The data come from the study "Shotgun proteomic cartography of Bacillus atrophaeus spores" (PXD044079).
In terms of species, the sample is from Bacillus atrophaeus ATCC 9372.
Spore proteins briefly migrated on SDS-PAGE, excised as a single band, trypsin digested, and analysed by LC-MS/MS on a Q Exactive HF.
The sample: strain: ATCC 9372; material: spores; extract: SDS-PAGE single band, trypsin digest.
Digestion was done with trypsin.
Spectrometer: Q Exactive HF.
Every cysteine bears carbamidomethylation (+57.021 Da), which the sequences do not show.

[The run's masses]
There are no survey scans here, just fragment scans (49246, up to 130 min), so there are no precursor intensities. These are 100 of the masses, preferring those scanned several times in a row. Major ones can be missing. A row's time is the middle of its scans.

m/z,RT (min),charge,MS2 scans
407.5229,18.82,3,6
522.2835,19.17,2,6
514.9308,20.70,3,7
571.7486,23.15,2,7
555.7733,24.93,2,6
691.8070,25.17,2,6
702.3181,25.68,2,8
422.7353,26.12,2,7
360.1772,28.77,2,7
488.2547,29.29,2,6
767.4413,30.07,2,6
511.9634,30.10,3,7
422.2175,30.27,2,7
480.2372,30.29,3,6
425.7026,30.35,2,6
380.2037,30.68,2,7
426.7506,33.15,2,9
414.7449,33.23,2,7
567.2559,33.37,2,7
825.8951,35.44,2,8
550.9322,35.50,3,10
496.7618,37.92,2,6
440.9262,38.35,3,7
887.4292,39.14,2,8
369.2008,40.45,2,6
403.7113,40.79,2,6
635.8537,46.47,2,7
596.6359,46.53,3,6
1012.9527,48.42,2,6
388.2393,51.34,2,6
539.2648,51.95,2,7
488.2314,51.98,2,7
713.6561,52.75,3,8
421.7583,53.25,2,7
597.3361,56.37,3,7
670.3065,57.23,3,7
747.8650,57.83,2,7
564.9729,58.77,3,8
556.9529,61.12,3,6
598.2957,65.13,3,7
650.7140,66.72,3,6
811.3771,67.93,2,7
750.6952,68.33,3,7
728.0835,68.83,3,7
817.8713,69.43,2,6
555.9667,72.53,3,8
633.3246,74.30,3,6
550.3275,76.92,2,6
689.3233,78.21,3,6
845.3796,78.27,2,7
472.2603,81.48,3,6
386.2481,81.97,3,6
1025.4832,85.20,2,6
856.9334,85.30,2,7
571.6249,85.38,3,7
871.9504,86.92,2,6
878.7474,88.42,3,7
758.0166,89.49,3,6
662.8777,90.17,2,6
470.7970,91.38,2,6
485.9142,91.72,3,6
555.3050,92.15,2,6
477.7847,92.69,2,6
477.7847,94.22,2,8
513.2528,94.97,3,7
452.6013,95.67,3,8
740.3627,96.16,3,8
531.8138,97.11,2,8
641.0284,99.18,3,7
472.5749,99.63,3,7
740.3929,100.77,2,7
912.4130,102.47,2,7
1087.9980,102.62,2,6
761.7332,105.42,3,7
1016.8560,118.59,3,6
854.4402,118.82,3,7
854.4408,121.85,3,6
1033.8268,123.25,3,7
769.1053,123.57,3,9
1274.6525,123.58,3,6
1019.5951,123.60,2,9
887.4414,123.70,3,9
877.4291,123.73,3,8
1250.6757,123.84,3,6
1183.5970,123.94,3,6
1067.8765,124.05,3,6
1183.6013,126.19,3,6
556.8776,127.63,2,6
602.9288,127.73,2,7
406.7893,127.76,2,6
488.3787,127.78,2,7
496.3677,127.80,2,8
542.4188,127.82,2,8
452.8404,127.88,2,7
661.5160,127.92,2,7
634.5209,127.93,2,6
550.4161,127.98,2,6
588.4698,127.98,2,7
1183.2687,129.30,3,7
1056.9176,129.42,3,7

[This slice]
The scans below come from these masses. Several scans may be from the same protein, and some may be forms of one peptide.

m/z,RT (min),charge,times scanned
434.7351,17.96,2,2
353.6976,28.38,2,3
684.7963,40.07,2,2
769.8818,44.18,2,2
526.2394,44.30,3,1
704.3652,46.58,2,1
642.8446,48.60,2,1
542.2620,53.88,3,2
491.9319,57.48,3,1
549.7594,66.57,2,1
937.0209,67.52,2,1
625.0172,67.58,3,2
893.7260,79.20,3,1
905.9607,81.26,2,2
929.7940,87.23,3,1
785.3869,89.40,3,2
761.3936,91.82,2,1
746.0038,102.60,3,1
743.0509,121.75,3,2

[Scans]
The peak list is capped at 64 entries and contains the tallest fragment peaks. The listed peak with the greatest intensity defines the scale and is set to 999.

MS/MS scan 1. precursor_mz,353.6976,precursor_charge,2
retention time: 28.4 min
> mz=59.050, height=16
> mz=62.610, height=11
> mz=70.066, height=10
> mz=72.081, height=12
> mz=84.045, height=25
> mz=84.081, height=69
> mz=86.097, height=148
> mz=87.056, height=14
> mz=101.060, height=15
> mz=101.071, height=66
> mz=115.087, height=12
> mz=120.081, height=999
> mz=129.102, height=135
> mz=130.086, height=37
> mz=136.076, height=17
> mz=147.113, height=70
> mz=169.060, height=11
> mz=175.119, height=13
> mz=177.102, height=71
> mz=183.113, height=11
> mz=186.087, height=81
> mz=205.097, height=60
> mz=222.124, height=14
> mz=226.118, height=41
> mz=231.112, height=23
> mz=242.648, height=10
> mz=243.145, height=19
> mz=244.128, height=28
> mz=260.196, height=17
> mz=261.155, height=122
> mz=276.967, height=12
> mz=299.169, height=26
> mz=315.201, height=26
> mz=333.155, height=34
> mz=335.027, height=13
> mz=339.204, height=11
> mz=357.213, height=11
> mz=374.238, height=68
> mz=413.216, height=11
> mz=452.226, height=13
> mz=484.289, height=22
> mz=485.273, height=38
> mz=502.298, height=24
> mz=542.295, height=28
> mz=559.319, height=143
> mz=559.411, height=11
Likeliest peptide: not identified

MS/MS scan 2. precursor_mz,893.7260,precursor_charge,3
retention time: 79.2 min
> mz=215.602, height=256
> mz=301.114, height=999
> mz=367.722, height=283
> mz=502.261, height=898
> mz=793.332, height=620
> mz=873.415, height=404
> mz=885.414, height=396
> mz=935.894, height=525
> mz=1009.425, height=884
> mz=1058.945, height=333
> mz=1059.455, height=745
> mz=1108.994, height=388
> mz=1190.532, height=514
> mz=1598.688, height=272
Likeliest peptide: NGEYVVFAVDSHEEDDAYHPETR
Posterior probability: 0.90
Competing matches: none found
Fragment ions:
b3	301.114
y4	502.261
y13++	793.332
y7	873.415
y16++	935.894
y17++	1009.425
y18++	1058.945
y18++ isotope	1059.455

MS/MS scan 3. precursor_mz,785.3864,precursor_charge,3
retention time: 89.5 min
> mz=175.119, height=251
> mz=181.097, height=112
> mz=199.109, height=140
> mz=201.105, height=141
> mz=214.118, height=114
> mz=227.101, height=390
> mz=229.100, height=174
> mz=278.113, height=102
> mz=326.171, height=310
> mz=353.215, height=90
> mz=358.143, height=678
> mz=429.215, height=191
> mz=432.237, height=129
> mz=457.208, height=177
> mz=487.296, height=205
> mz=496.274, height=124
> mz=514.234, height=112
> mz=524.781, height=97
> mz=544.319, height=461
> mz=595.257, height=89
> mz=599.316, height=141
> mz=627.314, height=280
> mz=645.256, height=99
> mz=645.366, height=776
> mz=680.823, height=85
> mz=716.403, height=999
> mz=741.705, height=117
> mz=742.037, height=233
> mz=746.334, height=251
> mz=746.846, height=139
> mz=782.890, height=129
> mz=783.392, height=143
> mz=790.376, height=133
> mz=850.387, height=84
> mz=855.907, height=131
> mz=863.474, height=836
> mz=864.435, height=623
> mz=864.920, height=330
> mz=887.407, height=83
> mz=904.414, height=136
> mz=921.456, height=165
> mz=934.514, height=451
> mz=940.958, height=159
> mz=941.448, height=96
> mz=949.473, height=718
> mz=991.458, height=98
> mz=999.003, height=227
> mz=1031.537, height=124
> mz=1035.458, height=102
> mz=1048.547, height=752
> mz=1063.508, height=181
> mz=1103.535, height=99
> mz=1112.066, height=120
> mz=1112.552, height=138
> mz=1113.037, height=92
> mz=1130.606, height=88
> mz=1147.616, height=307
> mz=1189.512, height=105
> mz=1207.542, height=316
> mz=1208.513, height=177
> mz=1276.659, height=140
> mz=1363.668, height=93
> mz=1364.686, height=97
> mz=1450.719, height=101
Likeliest peptide: MPEVGIYNSSEVNAFATGPSKR
Posterior probability: 0.99
Competing matches: none found
Fragment ions:
y1	175.119
internal-PE-CO	199.109
a2	201.105
internal-VN	214.118
internal-PE	227.101
b2	229.100
internal-YN	278.113
internal-PEV	326.171
b3	358.143
a4	429.215
y8++	432.237
b4	457.208
y4	487.296
internal-PEVGI	496.274
b5	514.234
y10++	524.781
y5	544.319
b6	627.314
y6	645.366
y7	716.403
y21+++	741.705
y21+++ isotope	742.037
y15++	782.890
y15++ isotope	783.392
b7	790.376
y16-NH3++	855.907
y8	863.474
y16++	864.435
b8-NH3	887.407
b8	904.414
y9	934.514
y18-NH3++	940.958
y18++	949.473
b9	991.458
y19++	999.003
y10-NH3	1031.537
y10	1048.547
y21-NH3++	1103.535
y21++	1112.066
y11-NH3	1130.606
y11	1147.616
b11-H2O	1189.512
b11	1207.542
y12	1276.659
y14	1450.719

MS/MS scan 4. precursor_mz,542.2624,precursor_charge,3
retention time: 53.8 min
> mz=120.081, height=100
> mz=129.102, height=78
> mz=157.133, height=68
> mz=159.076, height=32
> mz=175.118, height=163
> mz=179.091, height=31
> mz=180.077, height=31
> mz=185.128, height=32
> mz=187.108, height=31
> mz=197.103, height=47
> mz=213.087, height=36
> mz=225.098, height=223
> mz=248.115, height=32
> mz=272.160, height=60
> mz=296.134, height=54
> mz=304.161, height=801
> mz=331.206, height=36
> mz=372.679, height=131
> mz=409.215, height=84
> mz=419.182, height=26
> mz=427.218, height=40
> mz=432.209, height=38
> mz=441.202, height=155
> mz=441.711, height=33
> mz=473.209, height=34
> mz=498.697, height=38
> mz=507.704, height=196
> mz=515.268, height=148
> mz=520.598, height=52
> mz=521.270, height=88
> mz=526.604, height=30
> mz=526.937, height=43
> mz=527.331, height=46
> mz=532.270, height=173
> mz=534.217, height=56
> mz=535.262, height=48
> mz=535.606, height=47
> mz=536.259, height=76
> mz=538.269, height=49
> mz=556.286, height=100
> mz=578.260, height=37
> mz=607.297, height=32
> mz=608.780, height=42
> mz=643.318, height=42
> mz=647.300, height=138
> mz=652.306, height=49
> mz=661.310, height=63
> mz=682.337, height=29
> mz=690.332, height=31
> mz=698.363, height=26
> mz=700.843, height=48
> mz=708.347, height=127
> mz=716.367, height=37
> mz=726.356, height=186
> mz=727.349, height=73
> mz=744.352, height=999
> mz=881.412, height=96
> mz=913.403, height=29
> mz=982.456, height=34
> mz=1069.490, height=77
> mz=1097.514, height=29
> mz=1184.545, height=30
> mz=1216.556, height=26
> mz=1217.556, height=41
Likeliest peptide: HSALFSTHPDLDER
Posterior probability: 0.99
Competing matches: none found
Fragment ions:
imm F	120.081
internal-AL-CO	157.133
internal-SA	159.076
y1	175.118
internal-AL	185.128
a2	197.103
internal-PD	213.087
b2	225.098
internal-SAL	272.160
b3	296.134
y2	304.161
y6++	372.679
b4	409.215
b8-H2O++	432.209
internal-FSTH	473.209
y4	532.270
prec-H2O+++	536.259
b5	556.286
y10++	608.780
b6	643.318
y5	647.300
b12-H2O++	652.306
b12++	661.310
y12++	700.843
b7-H2O	726.356
y6	744.352
y8	982.456
y9	1069.490
y10	1216.556

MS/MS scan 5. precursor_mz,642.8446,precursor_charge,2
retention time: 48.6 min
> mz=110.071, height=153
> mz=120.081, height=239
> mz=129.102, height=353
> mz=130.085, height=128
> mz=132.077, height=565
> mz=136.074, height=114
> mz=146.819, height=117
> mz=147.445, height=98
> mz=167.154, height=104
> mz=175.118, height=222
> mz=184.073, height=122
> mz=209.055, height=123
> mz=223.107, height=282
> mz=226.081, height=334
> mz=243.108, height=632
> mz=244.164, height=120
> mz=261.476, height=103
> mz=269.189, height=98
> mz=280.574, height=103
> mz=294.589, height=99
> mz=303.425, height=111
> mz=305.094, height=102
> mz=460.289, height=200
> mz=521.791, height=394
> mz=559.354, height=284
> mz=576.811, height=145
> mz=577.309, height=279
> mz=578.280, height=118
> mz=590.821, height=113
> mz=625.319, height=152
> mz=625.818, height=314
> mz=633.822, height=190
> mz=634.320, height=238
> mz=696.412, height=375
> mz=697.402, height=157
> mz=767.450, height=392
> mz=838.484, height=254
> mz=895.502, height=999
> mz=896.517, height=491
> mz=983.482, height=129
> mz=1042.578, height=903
Likeliest peptide: NQFGAAHVTLAR
Posterior probability: 0.99
Competing matches: none found
Fragment ions:
imm H	110.071
imm F	120.081
y1	175.118
b2-NH3	226.081
b2	243.108
y4	460.289
y10++	521.791
y5	559.354
y11-H2O++	576.811
y11-NH3++	577.309
y6	696.412
y7	767.450
y8	838.484
y9	895.502
y10	1042.578

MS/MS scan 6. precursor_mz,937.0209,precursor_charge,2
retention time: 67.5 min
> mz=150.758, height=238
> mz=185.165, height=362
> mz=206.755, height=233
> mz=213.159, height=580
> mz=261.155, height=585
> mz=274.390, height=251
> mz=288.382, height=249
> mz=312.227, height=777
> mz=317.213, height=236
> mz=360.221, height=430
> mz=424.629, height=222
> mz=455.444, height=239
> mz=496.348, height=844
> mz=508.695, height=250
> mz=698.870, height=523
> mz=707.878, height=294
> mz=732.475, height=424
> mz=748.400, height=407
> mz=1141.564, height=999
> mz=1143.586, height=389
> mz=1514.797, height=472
Likeliest peptide: VLVLAVHPHMETSVVNK
Posterior probability: 0.90
Competing matches: none found
Fragment ions:
a2	185.165
b2	213.159
y2	261.155
b3	312.227
y3	360.221
b5	496.348
b13-H2O++	698.870
b13++	707.878
b7	732.475
b14-H2O++	748.400
y10	1141.564

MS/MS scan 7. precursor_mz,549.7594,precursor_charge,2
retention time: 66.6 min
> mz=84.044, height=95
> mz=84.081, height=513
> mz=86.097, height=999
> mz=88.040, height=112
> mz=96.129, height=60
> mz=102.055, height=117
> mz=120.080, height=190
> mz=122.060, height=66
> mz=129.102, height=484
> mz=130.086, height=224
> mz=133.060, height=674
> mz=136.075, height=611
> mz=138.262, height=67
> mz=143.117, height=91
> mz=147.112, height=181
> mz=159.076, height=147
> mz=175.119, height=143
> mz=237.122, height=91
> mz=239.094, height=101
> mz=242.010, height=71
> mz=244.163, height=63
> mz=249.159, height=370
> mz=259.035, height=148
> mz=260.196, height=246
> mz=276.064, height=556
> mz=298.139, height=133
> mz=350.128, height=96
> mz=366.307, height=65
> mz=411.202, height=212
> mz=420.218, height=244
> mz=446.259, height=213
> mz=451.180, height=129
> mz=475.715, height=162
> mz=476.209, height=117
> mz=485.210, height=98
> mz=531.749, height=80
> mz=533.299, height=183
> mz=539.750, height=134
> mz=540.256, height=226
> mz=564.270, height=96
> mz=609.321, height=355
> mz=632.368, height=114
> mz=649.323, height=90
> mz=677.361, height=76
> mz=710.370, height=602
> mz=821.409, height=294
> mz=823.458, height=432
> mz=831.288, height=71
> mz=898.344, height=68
Likeliest peptide: DCLTYGELK
Posterior probability: 0.99
Competing matches: none found
Fragment ions:
imm E-H2O	84.044
imm K-NH3	84.081
imm L/I	86.097
a1	88.040
imm E	102.055
y1-H2O	129.102
y1-NH3	130.086
imm Y	136.075
y1	147.112
y2	260.196
b2	276.064
y4	446.259
internal-TYGE	451.180
y5	609.321
y6	710.370
y7	823.458

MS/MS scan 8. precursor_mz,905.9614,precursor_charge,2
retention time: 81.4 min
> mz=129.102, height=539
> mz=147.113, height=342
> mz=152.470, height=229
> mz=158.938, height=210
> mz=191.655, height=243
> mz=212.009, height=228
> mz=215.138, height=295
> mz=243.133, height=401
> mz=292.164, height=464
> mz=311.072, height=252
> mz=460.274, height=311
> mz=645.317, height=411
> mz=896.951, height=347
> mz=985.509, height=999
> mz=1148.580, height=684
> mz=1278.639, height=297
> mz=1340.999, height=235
Likeliest peptide: ELYKEYPDEAIDVVK
Posterior probability: 0.90
Competing matches: none found
Fragment ions:
y1-H2O	129.102
y1	147.113
a2	215.138
b2	243.133
internal-YK	292.164
y4	460.274
b5-H2O	645.317
prec-H2O++	896.951
y9	985.509
y10	1148.580

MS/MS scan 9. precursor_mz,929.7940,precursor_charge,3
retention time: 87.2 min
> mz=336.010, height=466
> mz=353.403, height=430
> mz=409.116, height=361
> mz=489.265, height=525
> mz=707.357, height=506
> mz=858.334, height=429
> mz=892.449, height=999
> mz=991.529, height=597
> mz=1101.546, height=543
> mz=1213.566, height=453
Likeliest peptide: TAGLTKM[Oxidation]PEVGIYN[Deamidated]SSEVNAFATGPSK picked at isotope +1
Posterior probability: 0.30
Competing matches: TAGLTKM[Oxidation]PEVGIYNSSEVNAFATGPSK picked at isotope +2, probability 0.30; other, probability 0.40
Deamidation and a 13C precursor both add about 1 Da.
Fragment ions, taking the likeliest candidate:
y5	489.265
y9	892.449
y10	991.529
b11	1101.546
y23-H2O++	1213.566

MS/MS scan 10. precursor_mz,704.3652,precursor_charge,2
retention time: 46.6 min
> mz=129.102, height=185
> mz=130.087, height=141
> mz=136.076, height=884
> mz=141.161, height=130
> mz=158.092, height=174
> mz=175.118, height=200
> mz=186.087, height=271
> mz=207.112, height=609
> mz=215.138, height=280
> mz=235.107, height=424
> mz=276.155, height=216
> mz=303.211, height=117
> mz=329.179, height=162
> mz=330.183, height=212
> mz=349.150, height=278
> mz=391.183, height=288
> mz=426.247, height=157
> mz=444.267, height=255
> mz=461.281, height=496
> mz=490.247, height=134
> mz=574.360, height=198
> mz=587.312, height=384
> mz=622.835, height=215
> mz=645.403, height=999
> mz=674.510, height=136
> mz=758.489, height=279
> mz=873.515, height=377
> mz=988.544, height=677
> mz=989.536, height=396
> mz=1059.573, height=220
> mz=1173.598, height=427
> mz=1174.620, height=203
Likeliest peptide: YANADDIAISAKR
Posterior probability: 0.99
Competing matches: none found
Fragment ions:
imm Y	136.076
y1-NH3	158.092
y1	175.118
internal-AN	186.087
a2	207.112
b2	235.107
y2	303.211
b3	349.150
y4	461.281
y5	574.360
y11++	587.312
y12++	622.835
y6	645.403
y7	758.489
y8	873.515
y9	988.544
y10	1059.573

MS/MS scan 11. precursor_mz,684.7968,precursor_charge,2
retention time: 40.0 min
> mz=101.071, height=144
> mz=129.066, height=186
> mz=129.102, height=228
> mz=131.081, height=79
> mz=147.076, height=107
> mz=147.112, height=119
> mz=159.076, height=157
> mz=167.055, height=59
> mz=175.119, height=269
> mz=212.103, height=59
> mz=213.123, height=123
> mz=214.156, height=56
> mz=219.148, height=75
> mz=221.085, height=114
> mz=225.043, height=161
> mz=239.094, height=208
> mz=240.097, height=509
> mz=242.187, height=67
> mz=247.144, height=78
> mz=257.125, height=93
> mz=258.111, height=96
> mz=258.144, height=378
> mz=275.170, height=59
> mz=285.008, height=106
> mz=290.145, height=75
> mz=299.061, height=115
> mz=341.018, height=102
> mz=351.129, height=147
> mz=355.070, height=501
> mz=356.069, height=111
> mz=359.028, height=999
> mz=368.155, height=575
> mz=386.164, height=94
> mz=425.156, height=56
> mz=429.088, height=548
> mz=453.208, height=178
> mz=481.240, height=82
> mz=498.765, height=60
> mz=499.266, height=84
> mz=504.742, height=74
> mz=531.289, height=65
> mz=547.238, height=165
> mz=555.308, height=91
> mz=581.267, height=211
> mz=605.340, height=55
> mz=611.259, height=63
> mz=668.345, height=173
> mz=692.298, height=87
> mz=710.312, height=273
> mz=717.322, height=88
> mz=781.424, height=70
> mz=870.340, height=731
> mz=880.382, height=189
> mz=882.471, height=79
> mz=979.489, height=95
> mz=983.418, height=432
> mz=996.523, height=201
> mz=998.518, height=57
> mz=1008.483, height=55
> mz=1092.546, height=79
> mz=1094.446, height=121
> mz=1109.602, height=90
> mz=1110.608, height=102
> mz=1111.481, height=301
Likeliest peptide: EQQLCEQYDR
Posterior probability: 0.99
Competing matches: none found
Fragment ions:
imm Q	101.071
y1	175.119
b2-H2O	240.097
b2	258.111
y2	290.145
b3-H2O	368.155
b3	386.164
y3	453.208
b4-H2O	481.240
y8-H2O++	547.238
y4	581.267
y5-H2O	692.298
y5	710.312
y6	870.340
y7	983.418
y8-NH3	1094.446
y8	1111.481
Probable co-eluting peptide: SAVINTLHNAAQK (2+), giving y1 147.112, b2 159.076, b3 258.144, y2 275.170, y5 531.289, y6 668.345, y7 781.424, y8 882.471, y9 996.523, y10 1109.602

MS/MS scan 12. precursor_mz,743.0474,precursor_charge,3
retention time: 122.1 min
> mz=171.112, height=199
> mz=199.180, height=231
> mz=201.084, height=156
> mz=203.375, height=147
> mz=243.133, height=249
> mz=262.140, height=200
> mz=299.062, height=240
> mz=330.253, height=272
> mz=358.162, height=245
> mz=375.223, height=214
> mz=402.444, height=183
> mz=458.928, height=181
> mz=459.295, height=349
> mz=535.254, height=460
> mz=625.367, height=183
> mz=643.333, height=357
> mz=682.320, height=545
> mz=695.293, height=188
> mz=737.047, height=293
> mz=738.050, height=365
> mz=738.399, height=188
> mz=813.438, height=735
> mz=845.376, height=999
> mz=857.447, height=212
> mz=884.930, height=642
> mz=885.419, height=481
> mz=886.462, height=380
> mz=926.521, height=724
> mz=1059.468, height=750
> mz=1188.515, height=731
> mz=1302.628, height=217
Likeliest peptide: TQKGDILGLLEDVYFCLDK
Posterior probability: 0.99
Competing matches: none found
Fragment ions:
internal-LG	171.112
internal-LE	243.133
y2	262.140
y3	375.223
y4	535.254
b6	643.333
y5	682.320
prec-H2O+++	737.047
b7-H2O	738.399
b8	813.438
y6	845.376
b9	926.521
y8	1059.468
y9	1188.515

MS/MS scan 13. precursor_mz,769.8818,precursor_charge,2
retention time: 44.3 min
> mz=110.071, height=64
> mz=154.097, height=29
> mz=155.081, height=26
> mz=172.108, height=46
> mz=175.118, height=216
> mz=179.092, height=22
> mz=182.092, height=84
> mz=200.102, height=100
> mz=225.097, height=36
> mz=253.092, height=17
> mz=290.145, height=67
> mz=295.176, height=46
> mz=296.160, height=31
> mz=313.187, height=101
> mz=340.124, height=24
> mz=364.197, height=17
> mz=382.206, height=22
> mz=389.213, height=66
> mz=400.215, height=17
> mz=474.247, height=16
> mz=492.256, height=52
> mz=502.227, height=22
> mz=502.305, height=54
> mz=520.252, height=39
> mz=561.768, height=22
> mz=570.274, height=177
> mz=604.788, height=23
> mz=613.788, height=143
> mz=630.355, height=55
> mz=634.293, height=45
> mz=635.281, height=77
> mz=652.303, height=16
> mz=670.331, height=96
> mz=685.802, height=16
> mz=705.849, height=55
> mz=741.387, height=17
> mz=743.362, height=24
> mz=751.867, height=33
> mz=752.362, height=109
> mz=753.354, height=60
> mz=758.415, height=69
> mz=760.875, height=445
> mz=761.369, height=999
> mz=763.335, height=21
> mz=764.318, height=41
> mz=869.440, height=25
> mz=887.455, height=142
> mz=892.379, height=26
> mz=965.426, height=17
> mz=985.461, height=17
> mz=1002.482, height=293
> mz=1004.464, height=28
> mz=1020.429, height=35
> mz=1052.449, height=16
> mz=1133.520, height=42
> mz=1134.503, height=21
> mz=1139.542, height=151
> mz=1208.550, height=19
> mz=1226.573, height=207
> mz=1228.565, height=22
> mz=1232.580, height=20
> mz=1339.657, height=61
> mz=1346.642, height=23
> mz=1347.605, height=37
Likeliest peptide: QALSHDEQQLVDR
Posterior probability: 0.99
Competing matches: none found
Fragment ions:
imm H	110.071
a2	172.108
y1	175.118
b2-H2O	182.092
b2	200.102
internal-SH	225.097
internal-HD	253.092
y2	290.145
b3-H2O	295.176
b3-NH3	296.160
b3	313.187
internal-SHD	340.124
b4-H2O	382.206
y3	389.213
b4	400.215
b5-NH3	520.252
y9++	570.274
y10-H2O++	604.788
y10++	613.788
y5	630.355
b6-H2O	634.293
b6-NH3	635.281
b6	652.303
y11++	670.331
y12++	705.849
y6-NH3	741.387
y6	758.415
prec-H2O++	760.875
prec-NH3++	761.369
b7-H2O	763.335
b7-NH3	764.318
y7-H2O	869.440
y7	887.455
b8-NH3	892.379
y8-NH3	985.461
y8	1002.482
b9-NH3	1020.429
b10-NH3	1133.520
y9	1139.542
y10	1226.573
b11-NH3	1232.580
y11	1339.657
b12-H2O	1346.642
b12-NH3	1347.605

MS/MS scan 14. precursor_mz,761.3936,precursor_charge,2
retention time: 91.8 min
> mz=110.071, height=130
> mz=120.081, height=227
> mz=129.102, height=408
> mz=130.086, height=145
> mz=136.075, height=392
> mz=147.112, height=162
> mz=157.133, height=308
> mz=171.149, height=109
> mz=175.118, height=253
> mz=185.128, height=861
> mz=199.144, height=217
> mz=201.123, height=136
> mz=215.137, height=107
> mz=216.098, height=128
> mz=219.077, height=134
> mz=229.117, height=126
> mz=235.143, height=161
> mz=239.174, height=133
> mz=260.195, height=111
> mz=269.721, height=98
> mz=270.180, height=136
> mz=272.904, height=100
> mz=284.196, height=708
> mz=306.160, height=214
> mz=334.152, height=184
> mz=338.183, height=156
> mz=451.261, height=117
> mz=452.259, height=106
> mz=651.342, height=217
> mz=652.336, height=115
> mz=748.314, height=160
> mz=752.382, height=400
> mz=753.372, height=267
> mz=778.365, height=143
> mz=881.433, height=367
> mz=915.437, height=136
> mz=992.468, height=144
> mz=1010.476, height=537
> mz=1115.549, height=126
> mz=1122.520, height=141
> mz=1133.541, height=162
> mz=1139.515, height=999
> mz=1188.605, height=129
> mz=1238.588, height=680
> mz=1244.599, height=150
Likeliest peptide: ALVVEEETAELYR
Posterior probability: 0.99
Competing matches: none found
Fragment ions:
imm Y	136.075
a2	157.133
internal-VV-CO	171.149
y1	175.118
b2	185.128
internal-VV	199.144
internal-VE-CO	201.123
internal-VE	229.117
b3	284.196
y2	338.183
y3	451.261
y5	651.342
y6	752.382
y7	881.433
y8-H2O	992.468
y8	1010.476
y9	1139.515
y10	1238.588

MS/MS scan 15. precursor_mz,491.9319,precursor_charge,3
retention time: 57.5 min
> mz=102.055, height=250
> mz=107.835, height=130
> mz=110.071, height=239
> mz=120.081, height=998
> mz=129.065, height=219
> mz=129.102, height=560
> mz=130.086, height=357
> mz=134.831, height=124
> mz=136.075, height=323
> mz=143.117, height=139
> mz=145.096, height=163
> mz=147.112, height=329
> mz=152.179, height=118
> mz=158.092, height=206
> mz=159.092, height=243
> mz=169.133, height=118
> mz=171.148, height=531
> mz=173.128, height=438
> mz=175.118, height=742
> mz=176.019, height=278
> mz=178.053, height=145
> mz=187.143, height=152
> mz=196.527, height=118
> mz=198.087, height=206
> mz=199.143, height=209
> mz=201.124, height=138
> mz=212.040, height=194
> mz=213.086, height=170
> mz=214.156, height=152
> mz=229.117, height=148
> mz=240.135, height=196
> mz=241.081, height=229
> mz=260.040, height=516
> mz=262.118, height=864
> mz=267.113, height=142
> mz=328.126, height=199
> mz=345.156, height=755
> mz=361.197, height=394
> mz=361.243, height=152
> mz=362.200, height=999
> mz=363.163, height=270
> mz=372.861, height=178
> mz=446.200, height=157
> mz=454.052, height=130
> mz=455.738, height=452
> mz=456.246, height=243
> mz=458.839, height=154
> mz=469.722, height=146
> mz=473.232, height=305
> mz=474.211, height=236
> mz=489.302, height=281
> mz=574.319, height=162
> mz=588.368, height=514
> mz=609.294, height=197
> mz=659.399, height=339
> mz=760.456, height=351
Likeliest peptide: VVEEEQTAVQTLK
Posterior probability: 0.99
Competing matches: none found
Fragment ions:
imm E	102.055
y1-H2O	129.102
y1-NH3	130.086
y1	147.112
a2	171.148
b2	199.143
y3	361.243
y4	489.302
y5	588.368
y6	659.399
y7	760.456

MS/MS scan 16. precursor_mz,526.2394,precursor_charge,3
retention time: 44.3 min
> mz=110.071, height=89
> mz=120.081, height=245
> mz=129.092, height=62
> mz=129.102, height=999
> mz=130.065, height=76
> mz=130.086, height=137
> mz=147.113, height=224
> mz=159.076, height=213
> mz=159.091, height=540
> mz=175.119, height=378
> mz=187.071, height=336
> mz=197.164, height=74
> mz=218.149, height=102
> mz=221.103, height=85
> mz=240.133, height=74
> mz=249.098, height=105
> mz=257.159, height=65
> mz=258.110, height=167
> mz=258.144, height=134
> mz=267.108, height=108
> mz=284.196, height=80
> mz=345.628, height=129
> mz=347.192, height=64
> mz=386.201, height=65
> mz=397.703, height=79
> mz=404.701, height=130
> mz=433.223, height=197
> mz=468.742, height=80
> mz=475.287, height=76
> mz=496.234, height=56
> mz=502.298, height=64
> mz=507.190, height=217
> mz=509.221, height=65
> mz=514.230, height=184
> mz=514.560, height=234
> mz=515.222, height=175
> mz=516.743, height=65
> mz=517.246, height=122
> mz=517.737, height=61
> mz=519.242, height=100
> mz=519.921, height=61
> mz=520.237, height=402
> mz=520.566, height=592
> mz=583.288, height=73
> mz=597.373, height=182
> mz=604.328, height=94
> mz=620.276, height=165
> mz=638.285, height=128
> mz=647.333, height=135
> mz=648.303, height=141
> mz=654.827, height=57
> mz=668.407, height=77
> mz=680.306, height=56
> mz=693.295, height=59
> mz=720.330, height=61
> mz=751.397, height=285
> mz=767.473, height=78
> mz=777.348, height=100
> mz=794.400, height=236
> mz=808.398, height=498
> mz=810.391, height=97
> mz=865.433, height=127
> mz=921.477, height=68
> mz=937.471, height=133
Likeliest peptide: no reliable match

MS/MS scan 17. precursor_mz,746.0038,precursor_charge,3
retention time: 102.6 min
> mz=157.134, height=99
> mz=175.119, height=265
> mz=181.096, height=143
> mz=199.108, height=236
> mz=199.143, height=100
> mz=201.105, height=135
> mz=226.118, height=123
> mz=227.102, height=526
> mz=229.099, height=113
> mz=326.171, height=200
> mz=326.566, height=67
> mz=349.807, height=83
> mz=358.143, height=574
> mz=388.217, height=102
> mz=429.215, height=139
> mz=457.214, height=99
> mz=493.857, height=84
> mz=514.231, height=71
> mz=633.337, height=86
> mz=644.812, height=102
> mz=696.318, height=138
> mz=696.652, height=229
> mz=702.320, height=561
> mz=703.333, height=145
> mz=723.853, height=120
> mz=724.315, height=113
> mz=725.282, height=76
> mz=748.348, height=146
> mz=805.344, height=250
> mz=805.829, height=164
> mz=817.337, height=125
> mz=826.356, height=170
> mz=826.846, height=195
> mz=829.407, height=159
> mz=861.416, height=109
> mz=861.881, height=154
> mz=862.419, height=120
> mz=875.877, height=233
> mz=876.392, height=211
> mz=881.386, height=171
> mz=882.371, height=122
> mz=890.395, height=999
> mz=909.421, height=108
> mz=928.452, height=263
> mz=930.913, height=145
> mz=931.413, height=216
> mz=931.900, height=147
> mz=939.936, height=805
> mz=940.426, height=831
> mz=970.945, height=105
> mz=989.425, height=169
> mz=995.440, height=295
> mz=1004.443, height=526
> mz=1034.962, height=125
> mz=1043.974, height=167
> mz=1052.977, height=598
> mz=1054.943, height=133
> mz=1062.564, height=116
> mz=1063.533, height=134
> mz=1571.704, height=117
Likeliest peptide: MPEVGIYNSSEVNAFATGPSK and a potassium ion in place of a proton (+37.956 Da), position not fixed by the fragments
Posterior probability: 0.40
Competing matches: other, probability 0.60
Fragment ions:
internal-PE-CO	199.108
a2	201.105
internal-PE	227.102
b2	229.099
internal-PEV	326.171
b3	358.143
y4	388.217
a4	429.215
b4	457.214
b5	514.231
y20+++	702.320
y15++	805.344
y16++	861.881
y17-H2O++	881.386
y17++	890.395
y18-NH3++	931.413
y18++	939.936
y19-H2O++	995.440
y19++	1004.443
y20-H2O++	1043.974
y20++	1052.977

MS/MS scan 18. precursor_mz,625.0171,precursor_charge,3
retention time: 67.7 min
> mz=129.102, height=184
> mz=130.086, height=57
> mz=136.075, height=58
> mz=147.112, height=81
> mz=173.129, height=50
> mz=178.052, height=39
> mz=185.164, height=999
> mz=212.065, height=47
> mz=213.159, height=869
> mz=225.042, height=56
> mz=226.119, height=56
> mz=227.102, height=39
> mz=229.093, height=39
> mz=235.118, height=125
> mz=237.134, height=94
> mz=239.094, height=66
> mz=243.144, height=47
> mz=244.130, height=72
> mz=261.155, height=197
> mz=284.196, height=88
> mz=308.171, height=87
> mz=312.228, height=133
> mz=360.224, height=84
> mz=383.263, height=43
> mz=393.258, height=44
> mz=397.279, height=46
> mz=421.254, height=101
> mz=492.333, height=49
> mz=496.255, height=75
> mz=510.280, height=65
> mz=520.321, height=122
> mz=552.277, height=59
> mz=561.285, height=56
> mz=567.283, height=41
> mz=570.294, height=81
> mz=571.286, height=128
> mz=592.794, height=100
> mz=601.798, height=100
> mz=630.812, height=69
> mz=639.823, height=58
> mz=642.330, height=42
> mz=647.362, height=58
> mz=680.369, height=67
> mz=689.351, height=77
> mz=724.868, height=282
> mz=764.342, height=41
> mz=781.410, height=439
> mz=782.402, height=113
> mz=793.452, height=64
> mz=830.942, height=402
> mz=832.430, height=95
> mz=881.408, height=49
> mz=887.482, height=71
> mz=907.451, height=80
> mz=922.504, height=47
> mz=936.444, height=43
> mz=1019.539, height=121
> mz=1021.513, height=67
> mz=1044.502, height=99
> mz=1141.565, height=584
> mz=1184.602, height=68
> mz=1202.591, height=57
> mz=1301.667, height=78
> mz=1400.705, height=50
The same neutral mass as scan 6, in a different charge state and at about the same time. Recurring here: that scan's b2, b3, y2, y3 and y10.
Likeliest peptide: VLVLAVHPHMETSVVNK
Posterior probability: 0.99
Competing matches: none found
Fragment ions:
y1-H2O	129.102
y1-NH3	130.086
y1	147.112
a2	185.164
b2	213.159
internal-HP	235.118
internal-VH	237.134
y2-H2O	243.144
y2-NH3	244.130
y2	261.155
internal-VLA	284.196
internal-AVH	308.171
b3	312.228
y3	360.224
internal-VLAV	383.263
internal-LVLA	397.279
internal-LAVH	421.254
y10++	571.286
y11-H2O++	630.812
y11++	639.823
y12++	689.351
y13++	724.868
y14++	781.410
y15++	830.942
y16++	887.482
y8	907.451
y9	1044.502
y10	1141.565

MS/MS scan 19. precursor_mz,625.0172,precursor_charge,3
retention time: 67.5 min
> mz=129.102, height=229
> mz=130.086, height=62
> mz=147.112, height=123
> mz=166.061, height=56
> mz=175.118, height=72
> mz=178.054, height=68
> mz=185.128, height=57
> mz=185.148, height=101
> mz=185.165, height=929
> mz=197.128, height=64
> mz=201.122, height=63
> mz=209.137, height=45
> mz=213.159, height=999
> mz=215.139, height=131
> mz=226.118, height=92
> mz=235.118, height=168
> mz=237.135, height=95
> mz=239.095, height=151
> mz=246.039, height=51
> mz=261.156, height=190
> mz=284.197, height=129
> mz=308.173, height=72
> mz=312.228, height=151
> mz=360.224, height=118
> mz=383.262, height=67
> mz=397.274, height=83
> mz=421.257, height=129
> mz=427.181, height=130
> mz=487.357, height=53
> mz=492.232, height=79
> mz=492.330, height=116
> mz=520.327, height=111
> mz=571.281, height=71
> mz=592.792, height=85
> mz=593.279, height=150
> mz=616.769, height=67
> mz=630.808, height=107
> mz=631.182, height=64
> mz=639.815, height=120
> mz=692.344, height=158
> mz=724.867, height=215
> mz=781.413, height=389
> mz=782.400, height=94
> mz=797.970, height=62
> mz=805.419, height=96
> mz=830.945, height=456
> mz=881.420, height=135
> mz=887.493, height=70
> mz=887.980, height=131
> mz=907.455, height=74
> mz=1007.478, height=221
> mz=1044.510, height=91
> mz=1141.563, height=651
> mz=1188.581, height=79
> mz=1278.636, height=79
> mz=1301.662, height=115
Same precursor as scan 18 and at about the same time. Recurring here: scan 18's y9, y10, y10++, y11++, y13++, y14++, y15++ and y16++.
Likeliest peptide: VLVLAVHPHMETSVVNK
Posterior probability: 0.99
Competing matches: none found
Fragment ions:
y1-H2O	129.102
y1-NH3	130.086
y1	147.112
internal-LA	185.128
a2	185.165
b2	213.159
internal-HP	235.118
internal-VH	237.135
y2	261.156
internal-VLA	284.197
internal-AVH	308.173
b3	312.228
y3	360.224
internal-VLAV	383.262
internal-LAVH	421.257
y10++	571.281
y11-H2O++	630.808
y11++	639.815
y13++	724.867
y14++	781.413
y15++	830.945
y16++	887.493
y8	907.455
y9	1044.510
y10	1141.563
y11	1278.636

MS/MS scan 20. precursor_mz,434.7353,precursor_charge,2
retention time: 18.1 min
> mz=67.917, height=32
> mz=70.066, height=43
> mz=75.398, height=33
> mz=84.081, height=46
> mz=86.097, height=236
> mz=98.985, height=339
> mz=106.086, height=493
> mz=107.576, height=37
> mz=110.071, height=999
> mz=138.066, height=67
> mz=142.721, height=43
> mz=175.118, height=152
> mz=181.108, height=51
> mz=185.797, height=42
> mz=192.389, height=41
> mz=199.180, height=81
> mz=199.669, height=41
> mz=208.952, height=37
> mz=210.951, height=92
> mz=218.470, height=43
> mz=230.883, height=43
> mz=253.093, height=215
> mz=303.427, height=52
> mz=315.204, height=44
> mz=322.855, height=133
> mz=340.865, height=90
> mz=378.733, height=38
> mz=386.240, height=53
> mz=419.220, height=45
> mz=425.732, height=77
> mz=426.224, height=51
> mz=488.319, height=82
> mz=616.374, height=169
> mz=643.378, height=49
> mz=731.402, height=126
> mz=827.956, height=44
Likeliest peptide: HDQITVR
Posterior probability: 0.99
Competing matches: none found
Fragment ions:
imm L/I	86.097
imm H	110.071
y1	175.118
b2	253.093
prec-H2O++	425.732
prec-NH3++	426.224
y4	488.319
y5	616.374
y6	731.402

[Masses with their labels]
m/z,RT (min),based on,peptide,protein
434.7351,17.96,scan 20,HDQITVR,Nitroreductase (A0ABN3ZDM7)
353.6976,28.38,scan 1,unknown,-
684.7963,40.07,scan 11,EQQLCEQYDR,Nitroreductase (A0ABN3ZDM7)
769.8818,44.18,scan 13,QALSHDEQQLVDR,htpX
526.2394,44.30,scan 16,unknown,-
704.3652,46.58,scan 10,YANADDIAISAKR,Nitroreductase (A0ABN3ZDM7)
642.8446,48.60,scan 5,NQFGAAHVTLAR,UPF0340 protein BATR1942_16415 (A0ABM5M263)
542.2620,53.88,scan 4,HSALFSTHPDLDER,htpX
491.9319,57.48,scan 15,VVEEEQTAVQTLK,htpX
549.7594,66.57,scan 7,DCLTYGELK,PRC-barrel domain-containing protein (A0ABM5LZD8)
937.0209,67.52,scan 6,VLVLAVHPHMETSVVNK,Nitroreductase (A0ABN3ZDM7)
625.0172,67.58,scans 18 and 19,VLVLAVHPHMETSVVNK,Nitroreductase (A0ABN3ZDM7)
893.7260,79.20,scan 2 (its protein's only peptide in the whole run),NGEYVVFAVDSHEEDDAYHPETR,Nicotinamidase (A0ABM5M0I5) (rests on one peptide)
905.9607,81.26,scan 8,ELYKEYPDEAIDVVK,Nitroreductase (A0ABN3ZDM7)
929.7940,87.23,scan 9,TAGLTKM[Oxidation]PEVGIYN[Deamidated]SSEVNAFATGPSK picked at isotope +1 (only a guess),"htpX, if the peptide is right"
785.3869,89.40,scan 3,MPEVGIYNSSEVNAFATGPSKR,htpX
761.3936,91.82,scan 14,ALVVEEETAELYR,UPF0340 protein BATR1942_16415 (A0ABM5M263)
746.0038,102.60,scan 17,"MPEVGIYNSSEVNAFATGPSK and a potassium ion in place of a proton (+37.956 Da), position not fixed by the fragments (only a guess)","htpX, if the peptide is right"
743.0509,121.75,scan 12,TQKGDILGLLEDVYFCLDK,PRC-barrel domain-containing protein (A0ABM5LZD8)

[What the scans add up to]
- Scans 3, 4, 13 and 15: 4 peptides of Protease HtpX homolog (htpX, A0ABM5LVH3). These scans cover residues 84-96, 109-130, 260-272 and 278-291 of its 298 residues. Scans 9 and 17 may belong here too.
- Scans 5 and 14: 2 peptides of UPF0340 protein BATR1942_16415 (BATR1942_16415, A0ABM5M263). These scans cover residues 79-91 and 153-164 of its 180 residues.
- Scans 6, 8, 10, 11, 18, 19 and 20: 5 peptides of Nitroreductase (BATR1942_15900, A0ABN3ZDM7). These scans cover residues 3-19, 28-59 and 153-165 of its 175 residues.
- Scans 7 and 12: 2 peptides of PRC-barrel domain-containing protein (BATR1942_11460, A0ABM5LZD8). These scans cover residues 81-89 and 95-113 of its 154 residues.